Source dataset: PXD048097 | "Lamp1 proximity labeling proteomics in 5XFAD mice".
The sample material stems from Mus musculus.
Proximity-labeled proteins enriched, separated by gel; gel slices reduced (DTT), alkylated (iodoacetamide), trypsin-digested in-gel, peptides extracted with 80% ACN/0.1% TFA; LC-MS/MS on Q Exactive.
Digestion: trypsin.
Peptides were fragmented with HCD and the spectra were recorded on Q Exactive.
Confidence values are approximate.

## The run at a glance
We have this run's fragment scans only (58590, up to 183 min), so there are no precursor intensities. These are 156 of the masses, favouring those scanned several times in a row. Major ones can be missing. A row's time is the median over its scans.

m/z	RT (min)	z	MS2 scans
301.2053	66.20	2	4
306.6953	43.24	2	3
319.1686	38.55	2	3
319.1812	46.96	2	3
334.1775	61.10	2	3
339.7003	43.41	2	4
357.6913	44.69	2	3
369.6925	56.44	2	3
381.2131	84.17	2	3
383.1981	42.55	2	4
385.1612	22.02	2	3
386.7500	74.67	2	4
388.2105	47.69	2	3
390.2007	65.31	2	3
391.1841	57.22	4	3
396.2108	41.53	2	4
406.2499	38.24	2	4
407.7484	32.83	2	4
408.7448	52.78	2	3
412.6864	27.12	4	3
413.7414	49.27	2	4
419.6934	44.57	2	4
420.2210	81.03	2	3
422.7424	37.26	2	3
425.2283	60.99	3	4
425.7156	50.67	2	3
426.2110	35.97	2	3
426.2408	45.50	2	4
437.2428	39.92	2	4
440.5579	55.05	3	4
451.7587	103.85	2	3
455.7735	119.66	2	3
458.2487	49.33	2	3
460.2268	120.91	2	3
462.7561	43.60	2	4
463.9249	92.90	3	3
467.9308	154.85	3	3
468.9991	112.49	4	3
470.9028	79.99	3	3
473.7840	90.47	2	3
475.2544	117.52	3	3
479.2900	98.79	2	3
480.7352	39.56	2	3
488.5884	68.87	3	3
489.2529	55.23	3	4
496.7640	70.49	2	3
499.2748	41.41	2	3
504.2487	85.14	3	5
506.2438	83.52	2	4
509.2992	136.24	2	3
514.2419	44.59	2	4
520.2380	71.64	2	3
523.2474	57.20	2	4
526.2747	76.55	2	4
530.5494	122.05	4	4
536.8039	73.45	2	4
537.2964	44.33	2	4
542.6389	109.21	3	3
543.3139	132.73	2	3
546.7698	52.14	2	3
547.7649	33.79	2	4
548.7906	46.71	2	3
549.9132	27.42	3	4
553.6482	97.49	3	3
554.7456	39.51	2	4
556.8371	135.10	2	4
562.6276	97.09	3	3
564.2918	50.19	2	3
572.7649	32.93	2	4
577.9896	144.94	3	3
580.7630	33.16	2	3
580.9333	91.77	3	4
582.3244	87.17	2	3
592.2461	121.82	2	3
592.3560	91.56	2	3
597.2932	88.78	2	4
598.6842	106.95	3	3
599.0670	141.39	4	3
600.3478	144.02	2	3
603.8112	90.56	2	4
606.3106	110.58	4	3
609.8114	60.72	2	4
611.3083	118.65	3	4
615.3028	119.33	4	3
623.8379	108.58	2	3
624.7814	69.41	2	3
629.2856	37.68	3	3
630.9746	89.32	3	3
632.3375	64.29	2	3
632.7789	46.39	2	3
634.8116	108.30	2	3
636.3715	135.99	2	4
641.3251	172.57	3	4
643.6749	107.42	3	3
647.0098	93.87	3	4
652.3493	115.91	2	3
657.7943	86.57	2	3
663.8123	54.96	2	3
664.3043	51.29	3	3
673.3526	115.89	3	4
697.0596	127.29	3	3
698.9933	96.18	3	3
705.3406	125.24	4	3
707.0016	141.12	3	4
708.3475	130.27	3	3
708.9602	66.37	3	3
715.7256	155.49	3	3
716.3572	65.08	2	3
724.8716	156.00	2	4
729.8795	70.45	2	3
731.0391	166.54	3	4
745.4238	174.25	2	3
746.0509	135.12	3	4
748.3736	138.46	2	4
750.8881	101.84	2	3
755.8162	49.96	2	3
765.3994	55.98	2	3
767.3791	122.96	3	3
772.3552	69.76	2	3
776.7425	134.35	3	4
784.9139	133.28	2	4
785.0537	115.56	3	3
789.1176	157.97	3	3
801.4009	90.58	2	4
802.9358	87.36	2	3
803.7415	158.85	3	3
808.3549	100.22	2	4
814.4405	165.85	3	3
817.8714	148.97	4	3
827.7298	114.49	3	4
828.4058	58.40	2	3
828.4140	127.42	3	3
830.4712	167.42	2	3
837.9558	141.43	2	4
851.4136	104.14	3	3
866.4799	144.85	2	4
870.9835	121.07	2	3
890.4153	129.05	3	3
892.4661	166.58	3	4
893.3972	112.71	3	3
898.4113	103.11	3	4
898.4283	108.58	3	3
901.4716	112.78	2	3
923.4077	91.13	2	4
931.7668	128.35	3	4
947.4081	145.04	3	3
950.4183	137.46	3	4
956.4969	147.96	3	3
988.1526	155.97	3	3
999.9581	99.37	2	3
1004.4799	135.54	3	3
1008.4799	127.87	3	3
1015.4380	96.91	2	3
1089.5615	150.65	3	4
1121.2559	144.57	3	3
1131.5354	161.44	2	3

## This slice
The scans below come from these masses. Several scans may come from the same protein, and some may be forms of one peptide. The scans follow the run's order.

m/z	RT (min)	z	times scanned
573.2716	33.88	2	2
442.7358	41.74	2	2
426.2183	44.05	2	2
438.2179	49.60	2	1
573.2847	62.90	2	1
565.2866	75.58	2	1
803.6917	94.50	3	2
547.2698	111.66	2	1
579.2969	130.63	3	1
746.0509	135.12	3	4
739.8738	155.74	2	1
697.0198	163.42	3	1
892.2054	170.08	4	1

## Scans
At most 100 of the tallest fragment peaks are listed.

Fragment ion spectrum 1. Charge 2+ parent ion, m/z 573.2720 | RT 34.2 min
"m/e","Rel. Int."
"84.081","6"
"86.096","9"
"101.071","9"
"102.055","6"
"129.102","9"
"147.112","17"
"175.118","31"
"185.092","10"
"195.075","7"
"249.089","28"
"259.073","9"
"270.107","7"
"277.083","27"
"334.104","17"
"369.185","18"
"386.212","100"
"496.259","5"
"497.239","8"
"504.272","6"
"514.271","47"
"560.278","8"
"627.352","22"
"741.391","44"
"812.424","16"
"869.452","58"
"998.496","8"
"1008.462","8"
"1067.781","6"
Identified fragments: {"y1 +R": 175.118, "y3 +PN": 386.212, "y4 +Q": 514.271, "y5 +I": 627.352, "y6 +N": 741.391, "y7 +A": 812.424, "y8 +G": 869.452, "y9 +E": 998.496, "b2 +M(ox)E": 277.083, "b3 +G": 334.104, "y3-NH3": 369.185, "y4-H2O": 496.259, "y4-NH3": 497.239, "b2-H2O": 259.073, "b3-CH4SO": 270.107, "a2": 249.089, "imm(L/I)": 86.096, "imm(Q)": 101.071, "imm(E)": 102.055}
Suggested sequence: M(ox)EGANIQPNR (near certain, 99%)

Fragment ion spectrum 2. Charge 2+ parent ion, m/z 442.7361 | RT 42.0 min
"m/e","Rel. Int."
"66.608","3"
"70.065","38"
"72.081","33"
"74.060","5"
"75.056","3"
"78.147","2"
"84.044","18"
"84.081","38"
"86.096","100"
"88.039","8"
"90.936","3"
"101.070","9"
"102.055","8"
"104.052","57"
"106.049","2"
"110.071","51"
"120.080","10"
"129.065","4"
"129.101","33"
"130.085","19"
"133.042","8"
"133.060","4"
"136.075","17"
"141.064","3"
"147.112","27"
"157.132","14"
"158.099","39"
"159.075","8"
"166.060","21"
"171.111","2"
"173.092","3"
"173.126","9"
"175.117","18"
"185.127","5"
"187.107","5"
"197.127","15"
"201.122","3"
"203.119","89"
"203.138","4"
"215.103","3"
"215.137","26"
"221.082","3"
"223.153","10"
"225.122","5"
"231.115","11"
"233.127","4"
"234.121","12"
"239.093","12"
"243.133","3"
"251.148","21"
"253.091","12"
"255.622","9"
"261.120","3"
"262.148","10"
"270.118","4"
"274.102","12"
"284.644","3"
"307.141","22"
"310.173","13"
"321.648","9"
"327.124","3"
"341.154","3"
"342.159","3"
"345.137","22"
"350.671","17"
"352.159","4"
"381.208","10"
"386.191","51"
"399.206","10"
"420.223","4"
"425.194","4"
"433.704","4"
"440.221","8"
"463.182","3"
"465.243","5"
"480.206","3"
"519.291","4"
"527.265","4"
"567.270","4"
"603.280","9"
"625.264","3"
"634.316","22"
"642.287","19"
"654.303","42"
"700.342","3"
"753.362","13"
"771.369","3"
Identified fragments: {"y1 +K": 147.112, "y2 +C(cam)": 307.141, "y3 +L": 420.223, "y4 +V": 519.291, "y5 +D": 634.316, "y6 +H": 771.369, "y6^2+": 386.191, "b2 +IH": 251.148, "b4 +DV": 465.243, "b4^2+": 233.127, "y1-H2O": 129.101, "y1-NH3": 130.085, "y6-H2O": 753.362, "a2": 223.153, "int. HDV": 352.159, "imm(V)": 72.081, "imm(K-NH3)": 84.081, "imm(L/I)": 86.096, "imm(D)": 88.039, "imm(H)": 110.071, "imm(C(cam))": 133.042}
Suggested sequence: IHDVLC(cam)K (near certain, 98%)

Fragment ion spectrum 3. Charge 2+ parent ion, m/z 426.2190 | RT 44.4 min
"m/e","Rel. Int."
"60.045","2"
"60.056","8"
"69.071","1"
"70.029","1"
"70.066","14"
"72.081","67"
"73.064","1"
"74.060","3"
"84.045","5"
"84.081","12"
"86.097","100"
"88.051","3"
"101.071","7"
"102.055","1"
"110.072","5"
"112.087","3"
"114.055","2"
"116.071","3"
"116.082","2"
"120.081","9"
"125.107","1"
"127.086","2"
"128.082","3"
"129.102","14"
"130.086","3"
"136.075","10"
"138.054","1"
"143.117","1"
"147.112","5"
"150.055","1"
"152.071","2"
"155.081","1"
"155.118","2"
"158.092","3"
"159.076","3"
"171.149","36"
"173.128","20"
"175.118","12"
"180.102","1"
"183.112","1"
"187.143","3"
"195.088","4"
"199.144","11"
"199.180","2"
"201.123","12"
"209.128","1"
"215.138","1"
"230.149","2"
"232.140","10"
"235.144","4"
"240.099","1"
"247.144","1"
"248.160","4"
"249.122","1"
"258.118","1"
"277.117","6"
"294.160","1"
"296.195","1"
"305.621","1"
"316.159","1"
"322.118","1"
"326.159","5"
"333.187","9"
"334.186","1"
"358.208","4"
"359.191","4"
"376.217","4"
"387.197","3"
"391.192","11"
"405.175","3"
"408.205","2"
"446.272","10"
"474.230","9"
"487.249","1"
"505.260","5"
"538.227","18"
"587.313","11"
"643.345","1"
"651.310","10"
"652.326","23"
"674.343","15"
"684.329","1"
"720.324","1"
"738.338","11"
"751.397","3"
Identified fragments: {"y1 +R": 175.118, "y3 +SE": 391.192, "y4 +M(ox)": 538.227, "y5 +I": 651.310, "y5^2+": 326.159, "y6 +S": 738.338, "b2 +LS": 201.123, "y1-NH3": 158.092, "y4-CH4SO": 474.230, "y5-CH4SO": 587.313, "y5-CH4SO^2+": 294.160, "y6-CH4SO": 674.343, "b2-H2O": 183.112, "b3-H2O": 296.195, "a2": 173.128, "imm(S)": 60.045, "imm(E-H2O)": 84.045, "imm(L/I)": 86.097, "imm(E)": 102.055, "imm(R-NH3)": 112.087}
Suggested sequence: LSIM(ox)SER (near certain, 99%)
Another precursor seems to contribute: VVFEQTK [z=2] - y1 147.112, b2 199.144, y2 248.160, y3 376.217, y4 505.260, y5 652.326, y6 751.397

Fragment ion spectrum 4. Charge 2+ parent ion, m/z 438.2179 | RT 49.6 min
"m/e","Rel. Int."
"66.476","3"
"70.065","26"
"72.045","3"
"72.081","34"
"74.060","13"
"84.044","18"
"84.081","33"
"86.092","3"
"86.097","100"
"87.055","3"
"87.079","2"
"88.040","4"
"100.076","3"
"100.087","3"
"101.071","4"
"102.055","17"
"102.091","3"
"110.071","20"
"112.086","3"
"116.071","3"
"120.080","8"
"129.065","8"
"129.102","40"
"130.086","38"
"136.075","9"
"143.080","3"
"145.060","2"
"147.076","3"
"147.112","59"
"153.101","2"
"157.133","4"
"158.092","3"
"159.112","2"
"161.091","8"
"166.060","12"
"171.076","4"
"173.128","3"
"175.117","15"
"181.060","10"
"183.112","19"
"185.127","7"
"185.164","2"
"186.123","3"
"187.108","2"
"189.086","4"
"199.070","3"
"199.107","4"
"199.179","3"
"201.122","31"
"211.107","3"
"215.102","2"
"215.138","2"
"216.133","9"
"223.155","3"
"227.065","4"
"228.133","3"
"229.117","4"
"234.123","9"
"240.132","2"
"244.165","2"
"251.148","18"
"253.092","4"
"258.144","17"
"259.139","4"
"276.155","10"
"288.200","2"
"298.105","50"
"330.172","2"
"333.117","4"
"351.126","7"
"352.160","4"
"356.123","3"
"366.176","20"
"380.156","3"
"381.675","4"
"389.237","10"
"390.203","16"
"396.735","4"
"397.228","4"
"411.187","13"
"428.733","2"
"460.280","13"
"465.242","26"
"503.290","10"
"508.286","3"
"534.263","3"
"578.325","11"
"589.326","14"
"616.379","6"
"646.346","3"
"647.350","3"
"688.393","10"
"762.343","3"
Compared with scan 2, this peptide measures about 9.04 Da lighter. Recurring here: that scan's b2, b4 and y1. Shifted by that mass, divided by the ion's charge: that scan's y2 to 298.105, y3 to 411.187, y6 to 762.343, y6^2+ to 381.675.
Identified fragments: {"y1 +K": 147.112, "y2 +C(triox)": 298.105, "y3 +L": 411.187, "y6 +HDV": 762.343, "y6^2+": 381.675, "b2 +IH": 251.148, "b3 +D": 366.176, "b4 +V": 465.242, "b5 +L": 578.325, "y1-H2O": 129.102, "y1-NH3": 130.086, "a2": 223.155, "int. DV-CO": 187.108, "int. DV": 215.102, "int. HD": 253.092, "int. HDV": 352.160, "imm(V)": 72.081, "imm(K-NH3)": 84.081, "imm(L/I)": 86.097, "imm(D)": 88.040, "imm(H)": 110.071}
Suggested sequence: IHDVLC(triox)K (very likely, 90%)

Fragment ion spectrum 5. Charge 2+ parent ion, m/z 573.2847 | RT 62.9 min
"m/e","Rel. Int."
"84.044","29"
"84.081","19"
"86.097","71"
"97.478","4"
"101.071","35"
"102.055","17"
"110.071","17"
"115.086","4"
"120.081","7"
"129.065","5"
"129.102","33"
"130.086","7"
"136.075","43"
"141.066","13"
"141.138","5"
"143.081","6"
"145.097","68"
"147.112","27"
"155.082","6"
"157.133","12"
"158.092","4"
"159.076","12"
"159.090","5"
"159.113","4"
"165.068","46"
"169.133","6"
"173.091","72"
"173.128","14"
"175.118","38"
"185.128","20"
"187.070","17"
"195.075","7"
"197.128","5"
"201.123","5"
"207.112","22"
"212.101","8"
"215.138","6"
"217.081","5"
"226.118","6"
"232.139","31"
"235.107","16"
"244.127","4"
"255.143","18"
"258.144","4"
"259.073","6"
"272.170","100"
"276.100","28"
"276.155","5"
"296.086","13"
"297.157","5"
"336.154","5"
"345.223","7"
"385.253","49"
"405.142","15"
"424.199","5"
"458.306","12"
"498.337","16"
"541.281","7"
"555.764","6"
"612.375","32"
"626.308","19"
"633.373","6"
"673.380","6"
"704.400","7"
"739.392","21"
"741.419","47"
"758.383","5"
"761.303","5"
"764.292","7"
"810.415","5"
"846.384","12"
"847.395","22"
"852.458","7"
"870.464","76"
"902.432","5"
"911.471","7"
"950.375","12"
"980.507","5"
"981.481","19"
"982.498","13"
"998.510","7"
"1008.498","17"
Identified fragments: {"y1 +R": 175.118, "y2 +P": 272.170, "y3 +I": 385.253, "y4 +I": 498.337, "y5 +N": 612.375, "y6 +E": 741.419, "y7 +E": 870.464, "b2 +M(ox)Q": 276.100, "b3 +E": 405.142, "b6 +ENI": 761.303, "y1-NH3": 158.092, "y2-NH3": 255.143, "y7-H2O": 852.458, "y8-H2O": 980.507, "b2-CH4SO": 212.101, "b2-NH3": 259.073, "p-CH4SO^2+": 541.281, "imm(E-H2O)": 84.044, "imm(L/I)": 86.097, "imm(Q)": 101.071, "imm(E)": 102.055}
Suggested sequence: M(ox)QEENIIPR (near certain, 99%)

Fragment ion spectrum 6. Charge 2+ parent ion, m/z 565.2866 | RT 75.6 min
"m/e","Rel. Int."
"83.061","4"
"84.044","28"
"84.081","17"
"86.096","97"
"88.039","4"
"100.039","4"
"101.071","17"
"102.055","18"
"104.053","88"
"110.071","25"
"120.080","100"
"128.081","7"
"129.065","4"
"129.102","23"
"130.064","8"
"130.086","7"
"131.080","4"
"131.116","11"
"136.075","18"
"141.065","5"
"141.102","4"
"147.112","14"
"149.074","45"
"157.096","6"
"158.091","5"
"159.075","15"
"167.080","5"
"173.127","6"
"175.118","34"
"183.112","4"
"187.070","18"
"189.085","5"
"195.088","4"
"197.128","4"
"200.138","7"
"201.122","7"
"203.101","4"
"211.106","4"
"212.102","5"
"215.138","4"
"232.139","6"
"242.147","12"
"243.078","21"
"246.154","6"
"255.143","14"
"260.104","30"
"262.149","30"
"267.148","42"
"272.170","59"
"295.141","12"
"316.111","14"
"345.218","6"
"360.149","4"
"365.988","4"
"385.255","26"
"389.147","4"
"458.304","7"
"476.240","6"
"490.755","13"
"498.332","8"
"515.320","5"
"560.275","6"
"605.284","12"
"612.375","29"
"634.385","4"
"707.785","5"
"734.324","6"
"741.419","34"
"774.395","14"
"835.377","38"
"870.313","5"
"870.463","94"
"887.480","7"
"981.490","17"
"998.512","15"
Compared with scan 5, this peptide measures about 16.00 Da lighter. Recurring here: that scan's y1, y2, y3, y4, y5, y6 and y7. Moved by the same mass: that scan's b2 to 260.104, b3 to 389.147.
Identified fragments: {"y1 +R": 175.118, "y2 +P": 272.170, "y3 +I": 385.255, "y4 +I": 498.332, "y5 +N": 612.375, "y6 +E": 741.419, "y7 +E": 870.463, "y8 +Q": 998.512, "b2 +MQ": 260.104, "b3 +E": 389.147, "y1-NH3": 158.091, "y2-NH3": 255.143, "y8-NH3": 981.490, "y8-H2O^2+": 490.755, "b2-NH3": 243.078, "imm(E-H2O)": 84.044, "imm(L/I)": 86.096, "imm(Q)": 101.071, "imm(E)": 102.055, "imm(M)": 104.053}
Suggested sequence: MQEENIIPR (near certain, 99%)
Another precursor seems to contribute: FFTEEVDSR [z=2] - y2 262.149, b2 295.141, y4 476.240, y5 605.284, y6 734.324, y7 835.377

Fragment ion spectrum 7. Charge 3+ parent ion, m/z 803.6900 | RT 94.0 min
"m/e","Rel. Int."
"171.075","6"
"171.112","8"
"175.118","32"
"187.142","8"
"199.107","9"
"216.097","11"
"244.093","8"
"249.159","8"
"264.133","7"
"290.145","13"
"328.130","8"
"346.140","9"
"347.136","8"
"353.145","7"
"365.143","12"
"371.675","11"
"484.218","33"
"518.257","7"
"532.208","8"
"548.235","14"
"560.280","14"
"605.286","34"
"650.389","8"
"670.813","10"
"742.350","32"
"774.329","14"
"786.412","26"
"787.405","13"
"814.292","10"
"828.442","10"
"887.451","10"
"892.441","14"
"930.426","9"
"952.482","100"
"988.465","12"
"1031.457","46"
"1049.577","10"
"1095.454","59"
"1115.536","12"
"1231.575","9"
Identified fragments: {"y1 +R": 175.118, "y2 +D": 290.145, "y4 +VE": 518.257, "y5 +S": 605.286, "y6 +H": 742.350, "y6^2+": 371.675, "y8 +PI": 952.482, "y9 +Y": 1115.536, "b2 +PT": 199.107, "b3 +M(ox)": 346.140, "b5 +AD": 532.208, "b7 +EL": 774.329, "y11-NH3^2+": 670.813, "y15-H2O^2+": 930.426, "b3-H2O": 328.130, "a2": 171.112, "int. DQ-CO": 216.097, "int. DQ": 244.093}
Suggested sequence: PTM(ox)ADELYDQNYPIHSVEDR (near certain, 99%)

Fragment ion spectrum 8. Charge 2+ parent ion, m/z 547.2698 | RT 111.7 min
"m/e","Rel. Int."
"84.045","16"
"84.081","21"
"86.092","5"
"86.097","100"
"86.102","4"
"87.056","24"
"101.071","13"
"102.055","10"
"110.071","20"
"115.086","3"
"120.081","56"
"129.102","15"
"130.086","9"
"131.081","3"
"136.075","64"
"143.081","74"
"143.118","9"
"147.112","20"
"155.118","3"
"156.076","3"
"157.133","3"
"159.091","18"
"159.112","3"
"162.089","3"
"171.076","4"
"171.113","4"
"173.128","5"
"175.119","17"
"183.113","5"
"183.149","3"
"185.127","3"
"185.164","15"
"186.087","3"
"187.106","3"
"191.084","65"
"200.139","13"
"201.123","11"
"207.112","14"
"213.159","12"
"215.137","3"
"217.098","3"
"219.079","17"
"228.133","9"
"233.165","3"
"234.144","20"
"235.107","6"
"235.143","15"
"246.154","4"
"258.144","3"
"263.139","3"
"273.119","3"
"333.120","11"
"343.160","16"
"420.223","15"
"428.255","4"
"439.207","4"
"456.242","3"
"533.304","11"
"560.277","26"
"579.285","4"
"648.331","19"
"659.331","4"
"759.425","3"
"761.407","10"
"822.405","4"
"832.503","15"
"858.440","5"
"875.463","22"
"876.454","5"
Identified fragments: {"y1 +K": 147.112, "y2 +S": 234.144, "y3 +W": 420.223, "y4 +L": 533.304, "y5 +D": 648.331, "y6 +I": 761.407, "y7 +N": 875.463, "b2 +SM": 219.079, "b3 +N": 333.120, "y1-H2O": 129.102, "y1-NH3": 130.086, "y7-NH3": 858.440, "a2": 191.084, "int. NID": 343.160, "int. NIDL": 456.242, "imm(K-NH3)": 84.081, "imm(L/I)": 86.097, "imm(N)": 87.056, "imm(W)": 159.091}
Suggested sequence: SMNIDLWSK (near certain, 99%)

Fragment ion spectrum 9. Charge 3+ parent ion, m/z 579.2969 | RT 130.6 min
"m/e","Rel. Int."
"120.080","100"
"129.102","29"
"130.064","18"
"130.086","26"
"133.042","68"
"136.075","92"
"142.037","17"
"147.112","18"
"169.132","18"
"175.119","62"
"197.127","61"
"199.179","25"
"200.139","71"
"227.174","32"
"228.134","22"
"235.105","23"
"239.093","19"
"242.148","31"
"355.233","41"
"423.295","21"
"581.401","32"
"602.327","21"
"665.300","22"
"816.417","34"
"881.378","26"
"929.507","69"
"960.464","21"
Identified fragments: {"y1 +K": 147.112, "y5": 665.300, "y7 +SE": 881.378, "b2 +QL": 242.148, "b3 +L": 355.233, "b5 +LL": 581.401, "y1-H2O": 129.102, "y1-NH3": 130.086, "imm(C(cam))": 133.042}
Suggested sequence: QLLLLLC(cam)SEENM(ox)QK via the M+1 peak (very likely, 90%)

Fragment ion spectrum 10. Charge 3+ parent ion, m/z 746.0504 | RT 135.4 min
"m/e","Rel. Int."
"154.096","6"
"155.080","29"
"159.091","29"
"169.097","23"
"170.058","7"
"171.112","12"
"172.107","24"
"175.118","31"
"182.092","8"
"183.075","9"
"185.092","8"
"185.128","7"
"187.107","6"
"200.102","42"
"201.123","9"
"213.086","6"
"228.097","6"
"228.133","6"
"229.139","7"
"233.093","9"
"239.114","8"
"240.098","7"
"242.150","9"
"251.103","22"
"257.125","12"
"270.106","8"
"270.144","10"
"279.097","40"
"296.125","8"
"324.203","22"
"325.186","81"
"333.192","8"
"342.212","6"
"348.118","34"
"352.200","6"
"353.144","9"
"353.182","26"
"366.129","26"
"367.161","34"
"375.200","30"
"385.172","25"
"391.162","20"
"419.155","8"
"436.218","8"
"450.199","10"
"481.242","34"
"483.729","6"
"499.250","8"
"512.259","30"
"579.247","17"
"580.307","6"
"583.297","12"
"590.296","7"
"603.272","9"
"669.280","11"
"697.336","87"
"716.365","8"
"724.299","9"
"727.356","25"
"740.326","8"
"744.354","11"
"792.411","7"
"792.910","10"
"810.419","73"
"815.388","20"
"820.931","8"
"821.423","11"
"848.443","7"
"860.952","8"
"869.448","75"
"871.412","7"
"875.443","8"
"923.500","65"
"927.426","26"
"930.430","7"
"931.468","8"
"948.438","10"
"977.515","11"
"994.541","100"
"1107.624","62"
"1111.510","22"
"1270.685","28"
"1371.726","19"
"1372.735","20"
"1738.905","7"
Identified fragments: {"y1 +R": 175.118, "y3 +AE": 375.200, "y4 +H": 512.259, "y5 +A": 583.297, "y6 +N": 697.336, "y7 +L": 810.419, "y8 +L": 923.500, "y9 +A": 994.541, "y10 +L": 1107.624, "y11 +Y": 1270.685, "y12 +T": 1371.726, "y14^2+ +PD": 792.411, "y15^2+ +G": 820.931, "y16^2+ +P": 869.448, "b2 +QA": 200.102, "b3 +G": 257.125, "b5 +IE": 499.250, "b18^2+": 931.468, "y9-NH3": 977.515, "b2-H2O": 182.092, "b2-NH3": 183.075, "b3-H2O": 239.114, "b3-NH3": 240.098, "b4-H2O": 352.200, "b4-NH3": 353.182, "b5-H2O": 481.242, "b10-H2O": 948.438, "b11-H2O": 1111.510, "a2": 172.107, "int. PG": 155.080, "int. GI": 171.112, "int. PD-CO": 185.092, "int. LA": 185.128, "int. PD": 213.086, "int. LN": 228.133, "int. AGI": 242.150, "int. GPD": 270.106, "int. PGPD": 367.161, "y14^2+ isotope": 792.910, "y12 isotope": 1372.735}
Suggested sequence: QAGIEPGPDTYLALLNAHAER (near certain, 99%)

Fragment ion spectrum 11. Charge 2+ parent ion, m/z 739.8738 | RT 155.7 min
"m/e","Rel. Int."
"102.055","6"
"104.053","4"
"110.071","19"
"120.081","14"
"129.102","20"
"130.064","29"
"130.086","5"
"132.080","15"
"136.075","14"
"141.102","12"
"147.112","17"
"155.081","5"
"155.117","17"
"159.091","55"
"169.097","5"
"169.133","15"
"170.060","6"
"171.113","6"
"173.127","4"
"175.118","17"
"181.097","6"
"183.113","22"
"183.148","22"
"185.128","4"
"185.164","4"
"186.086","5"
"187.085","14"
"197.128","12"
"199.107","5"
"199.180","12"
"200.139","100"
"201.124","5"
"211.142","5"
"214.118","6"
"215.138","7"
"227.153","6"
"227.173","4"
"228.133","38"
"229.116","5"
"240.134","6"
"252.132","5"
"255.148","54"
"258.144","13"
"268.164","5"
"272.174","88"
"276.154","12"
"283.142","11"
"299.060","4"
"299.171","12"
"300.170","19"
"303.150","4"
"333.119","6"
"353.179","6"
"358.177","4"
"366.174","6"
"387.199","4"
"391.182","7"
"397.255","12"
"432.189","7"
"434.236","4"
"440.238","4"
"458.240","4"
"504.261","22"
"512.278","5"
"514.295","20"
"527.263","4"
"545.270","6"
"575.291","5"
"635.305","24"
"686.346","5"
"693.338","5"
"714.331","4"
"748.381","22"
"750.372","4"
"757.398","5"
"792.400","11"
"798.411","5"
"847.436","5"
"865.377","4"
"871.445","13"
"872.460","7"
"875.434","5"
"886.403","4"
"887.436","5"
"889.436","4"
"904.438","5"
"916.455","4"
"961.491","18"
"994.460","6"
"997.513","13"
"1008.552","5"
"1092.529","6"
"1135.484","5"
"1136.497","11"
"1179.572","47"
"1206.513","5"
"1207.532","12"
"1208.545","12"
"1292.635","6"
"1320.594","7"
Identified fragments: {"y1 +K": 147.112, "y2 +E": 276.154, "y3 +D": 391.182, "y4 +L": 504.261, "y5 +M": 635.305, "y6 +L": 748.381, "y8 +NV": 961.491, "y9 +M": 1092.529, "y10 +S": 1179.572, "y11 +L": 1292.635, "b2 +WL": 300.170, "b3 +S": 387.199, "y1-H2O": 129.102, "y1-NH3": 130.086, "y2-H2O": 258.144, "b6-NH3": 714.331, "a2": 272.174, "int. SMN": 333.119, "int. SMNV": 432.189, "int. MNVL": 458.240, "imm(E)": 102.055, "imm(M)": 104.053, "imm(W)": 159.091}
Suggested sequence: WLSMNVLMLDEK (near certain, 99%)

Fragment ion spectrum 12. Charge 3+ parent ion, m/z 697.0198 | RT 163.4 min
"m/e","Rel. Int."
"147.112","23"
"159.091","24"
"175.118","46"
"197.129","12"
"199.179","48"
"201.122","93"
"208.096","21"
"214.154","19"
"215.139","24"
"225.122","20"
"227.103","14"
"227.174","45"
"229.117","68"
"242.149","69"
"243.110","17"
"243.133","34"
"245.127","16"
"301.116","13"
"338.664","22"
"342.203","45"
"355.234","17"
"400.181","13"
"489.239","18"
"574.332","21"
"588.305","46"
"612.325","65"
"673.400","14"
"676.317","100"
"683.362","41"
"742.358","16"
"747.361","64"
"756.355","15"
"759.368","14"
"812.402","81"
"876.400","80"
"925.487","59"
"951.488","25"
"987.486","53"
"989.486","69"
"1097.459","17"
Identified fragments: {"y1 +R": 175.118, "y5": 676.317, "y5^2+": 338.664, "y6 +A": 747.361, "y7 +E": 876.400, "y8 +I": 989.486, "b2 +DI": 229.117, "b3 +L": 342.203, "b4 +M(ox)": 489.239, "b5 +V": 588.305, "b9": 987.486, "y5-CH4SO": 612.325, "y6-CH4SO": 683.362, "y7-CH4SO": 812.402, "y8-CH4SO": 925.487, "a2": 201.122, "int. IL-CO": 199.179, "int. EI-CO": 215.139, "int. EI-H2O": 225.122, "int. IL": 227.174, "int. EI": 243.133, "int. GNE": 301.116, "int. VGNE": 400.181, "imm(W)": 159.091}
Suggested sequence: DILM(ox)VVGNEIIEAPM(ox)AWR (near certain, 99%)

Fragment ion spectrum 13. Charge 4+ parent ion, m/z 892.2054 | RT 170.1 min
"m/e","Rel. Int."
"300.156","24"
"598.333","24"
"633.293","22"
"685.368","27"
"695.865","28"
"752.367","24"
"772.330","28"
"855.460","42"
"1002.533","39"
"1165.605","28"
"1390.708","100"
Identified fragments: {"y4": 598.333, "y5 +S": 685.368, "y7 +GL": 855.460, "y8 +F": 1002.533, "y9 +Y": 1165.605, "y11 +PQ": 1390.708, "y11^2+": 695.865, "b3 +LDA": 300.156}
Suggested sequence: LDAAIENIEHLLASENQAIEPQYFGLSYLFR via the M+1 peak (toss-up, 50%)

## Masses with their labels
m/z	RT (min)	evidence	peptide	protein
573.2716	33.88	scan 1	M(ox)EGANIQPNR	Lrpprc
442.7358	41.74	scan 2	IHDVLC(cam)K	Lrpprc
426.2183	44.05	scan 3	LSIM(ox)SER	Lrpprc
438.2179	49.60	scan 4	IHDVLC(triox)K	Lrpprc
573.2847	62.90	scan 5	M(ox)QEENIIPR	Lrpprc
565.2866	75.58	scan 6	MQEENIIPR	Lrpprc
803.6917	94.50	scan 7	PTM(ox)ADELYDQNYPIHSVEDR	Gatm
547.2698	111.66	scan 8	SMNIDLWSK	Lrpprc
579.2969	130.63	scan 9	QLLLLLC(cam)SEENM(ox)QK via the M+1 peak	Lrpprc
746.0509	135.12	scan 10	QAGIEPGPDTYLALLNAHAER	Lrpprc
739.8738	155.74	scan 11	WLSMNVLMLDEK	Gatm
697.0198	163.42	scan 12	DILM(ox)VVGNEIIEAPM(ox)AWR	Gatm
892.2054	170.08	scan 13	LDAAIENIEHLLASENQAIEPQYFGLSYLFR via the M+1 peak (uncertain)	Lrpprc, if the peptide is right

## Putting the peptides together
- Scans 1, 2, 3, 4, 5, 6, 8, 9 and 10: 7 peptides of Leucine-rich PPR motif-containing protein, mitochondrial (Lrpprc, Q6PB66). These scans cover residues 187-196, 259-279, 550-558, 683-696, 857-863, 980-988 and 1235-1241 of its 1392 residues. Scan 13 may belong here too.
- Scans 7, 11 and 12: 3 peptides of Glycine amidinotransferase, mitochondrial (Gatm, Q9D964). These scans cover residues 170-187, 216-235 and 357-368 of its 423 residues.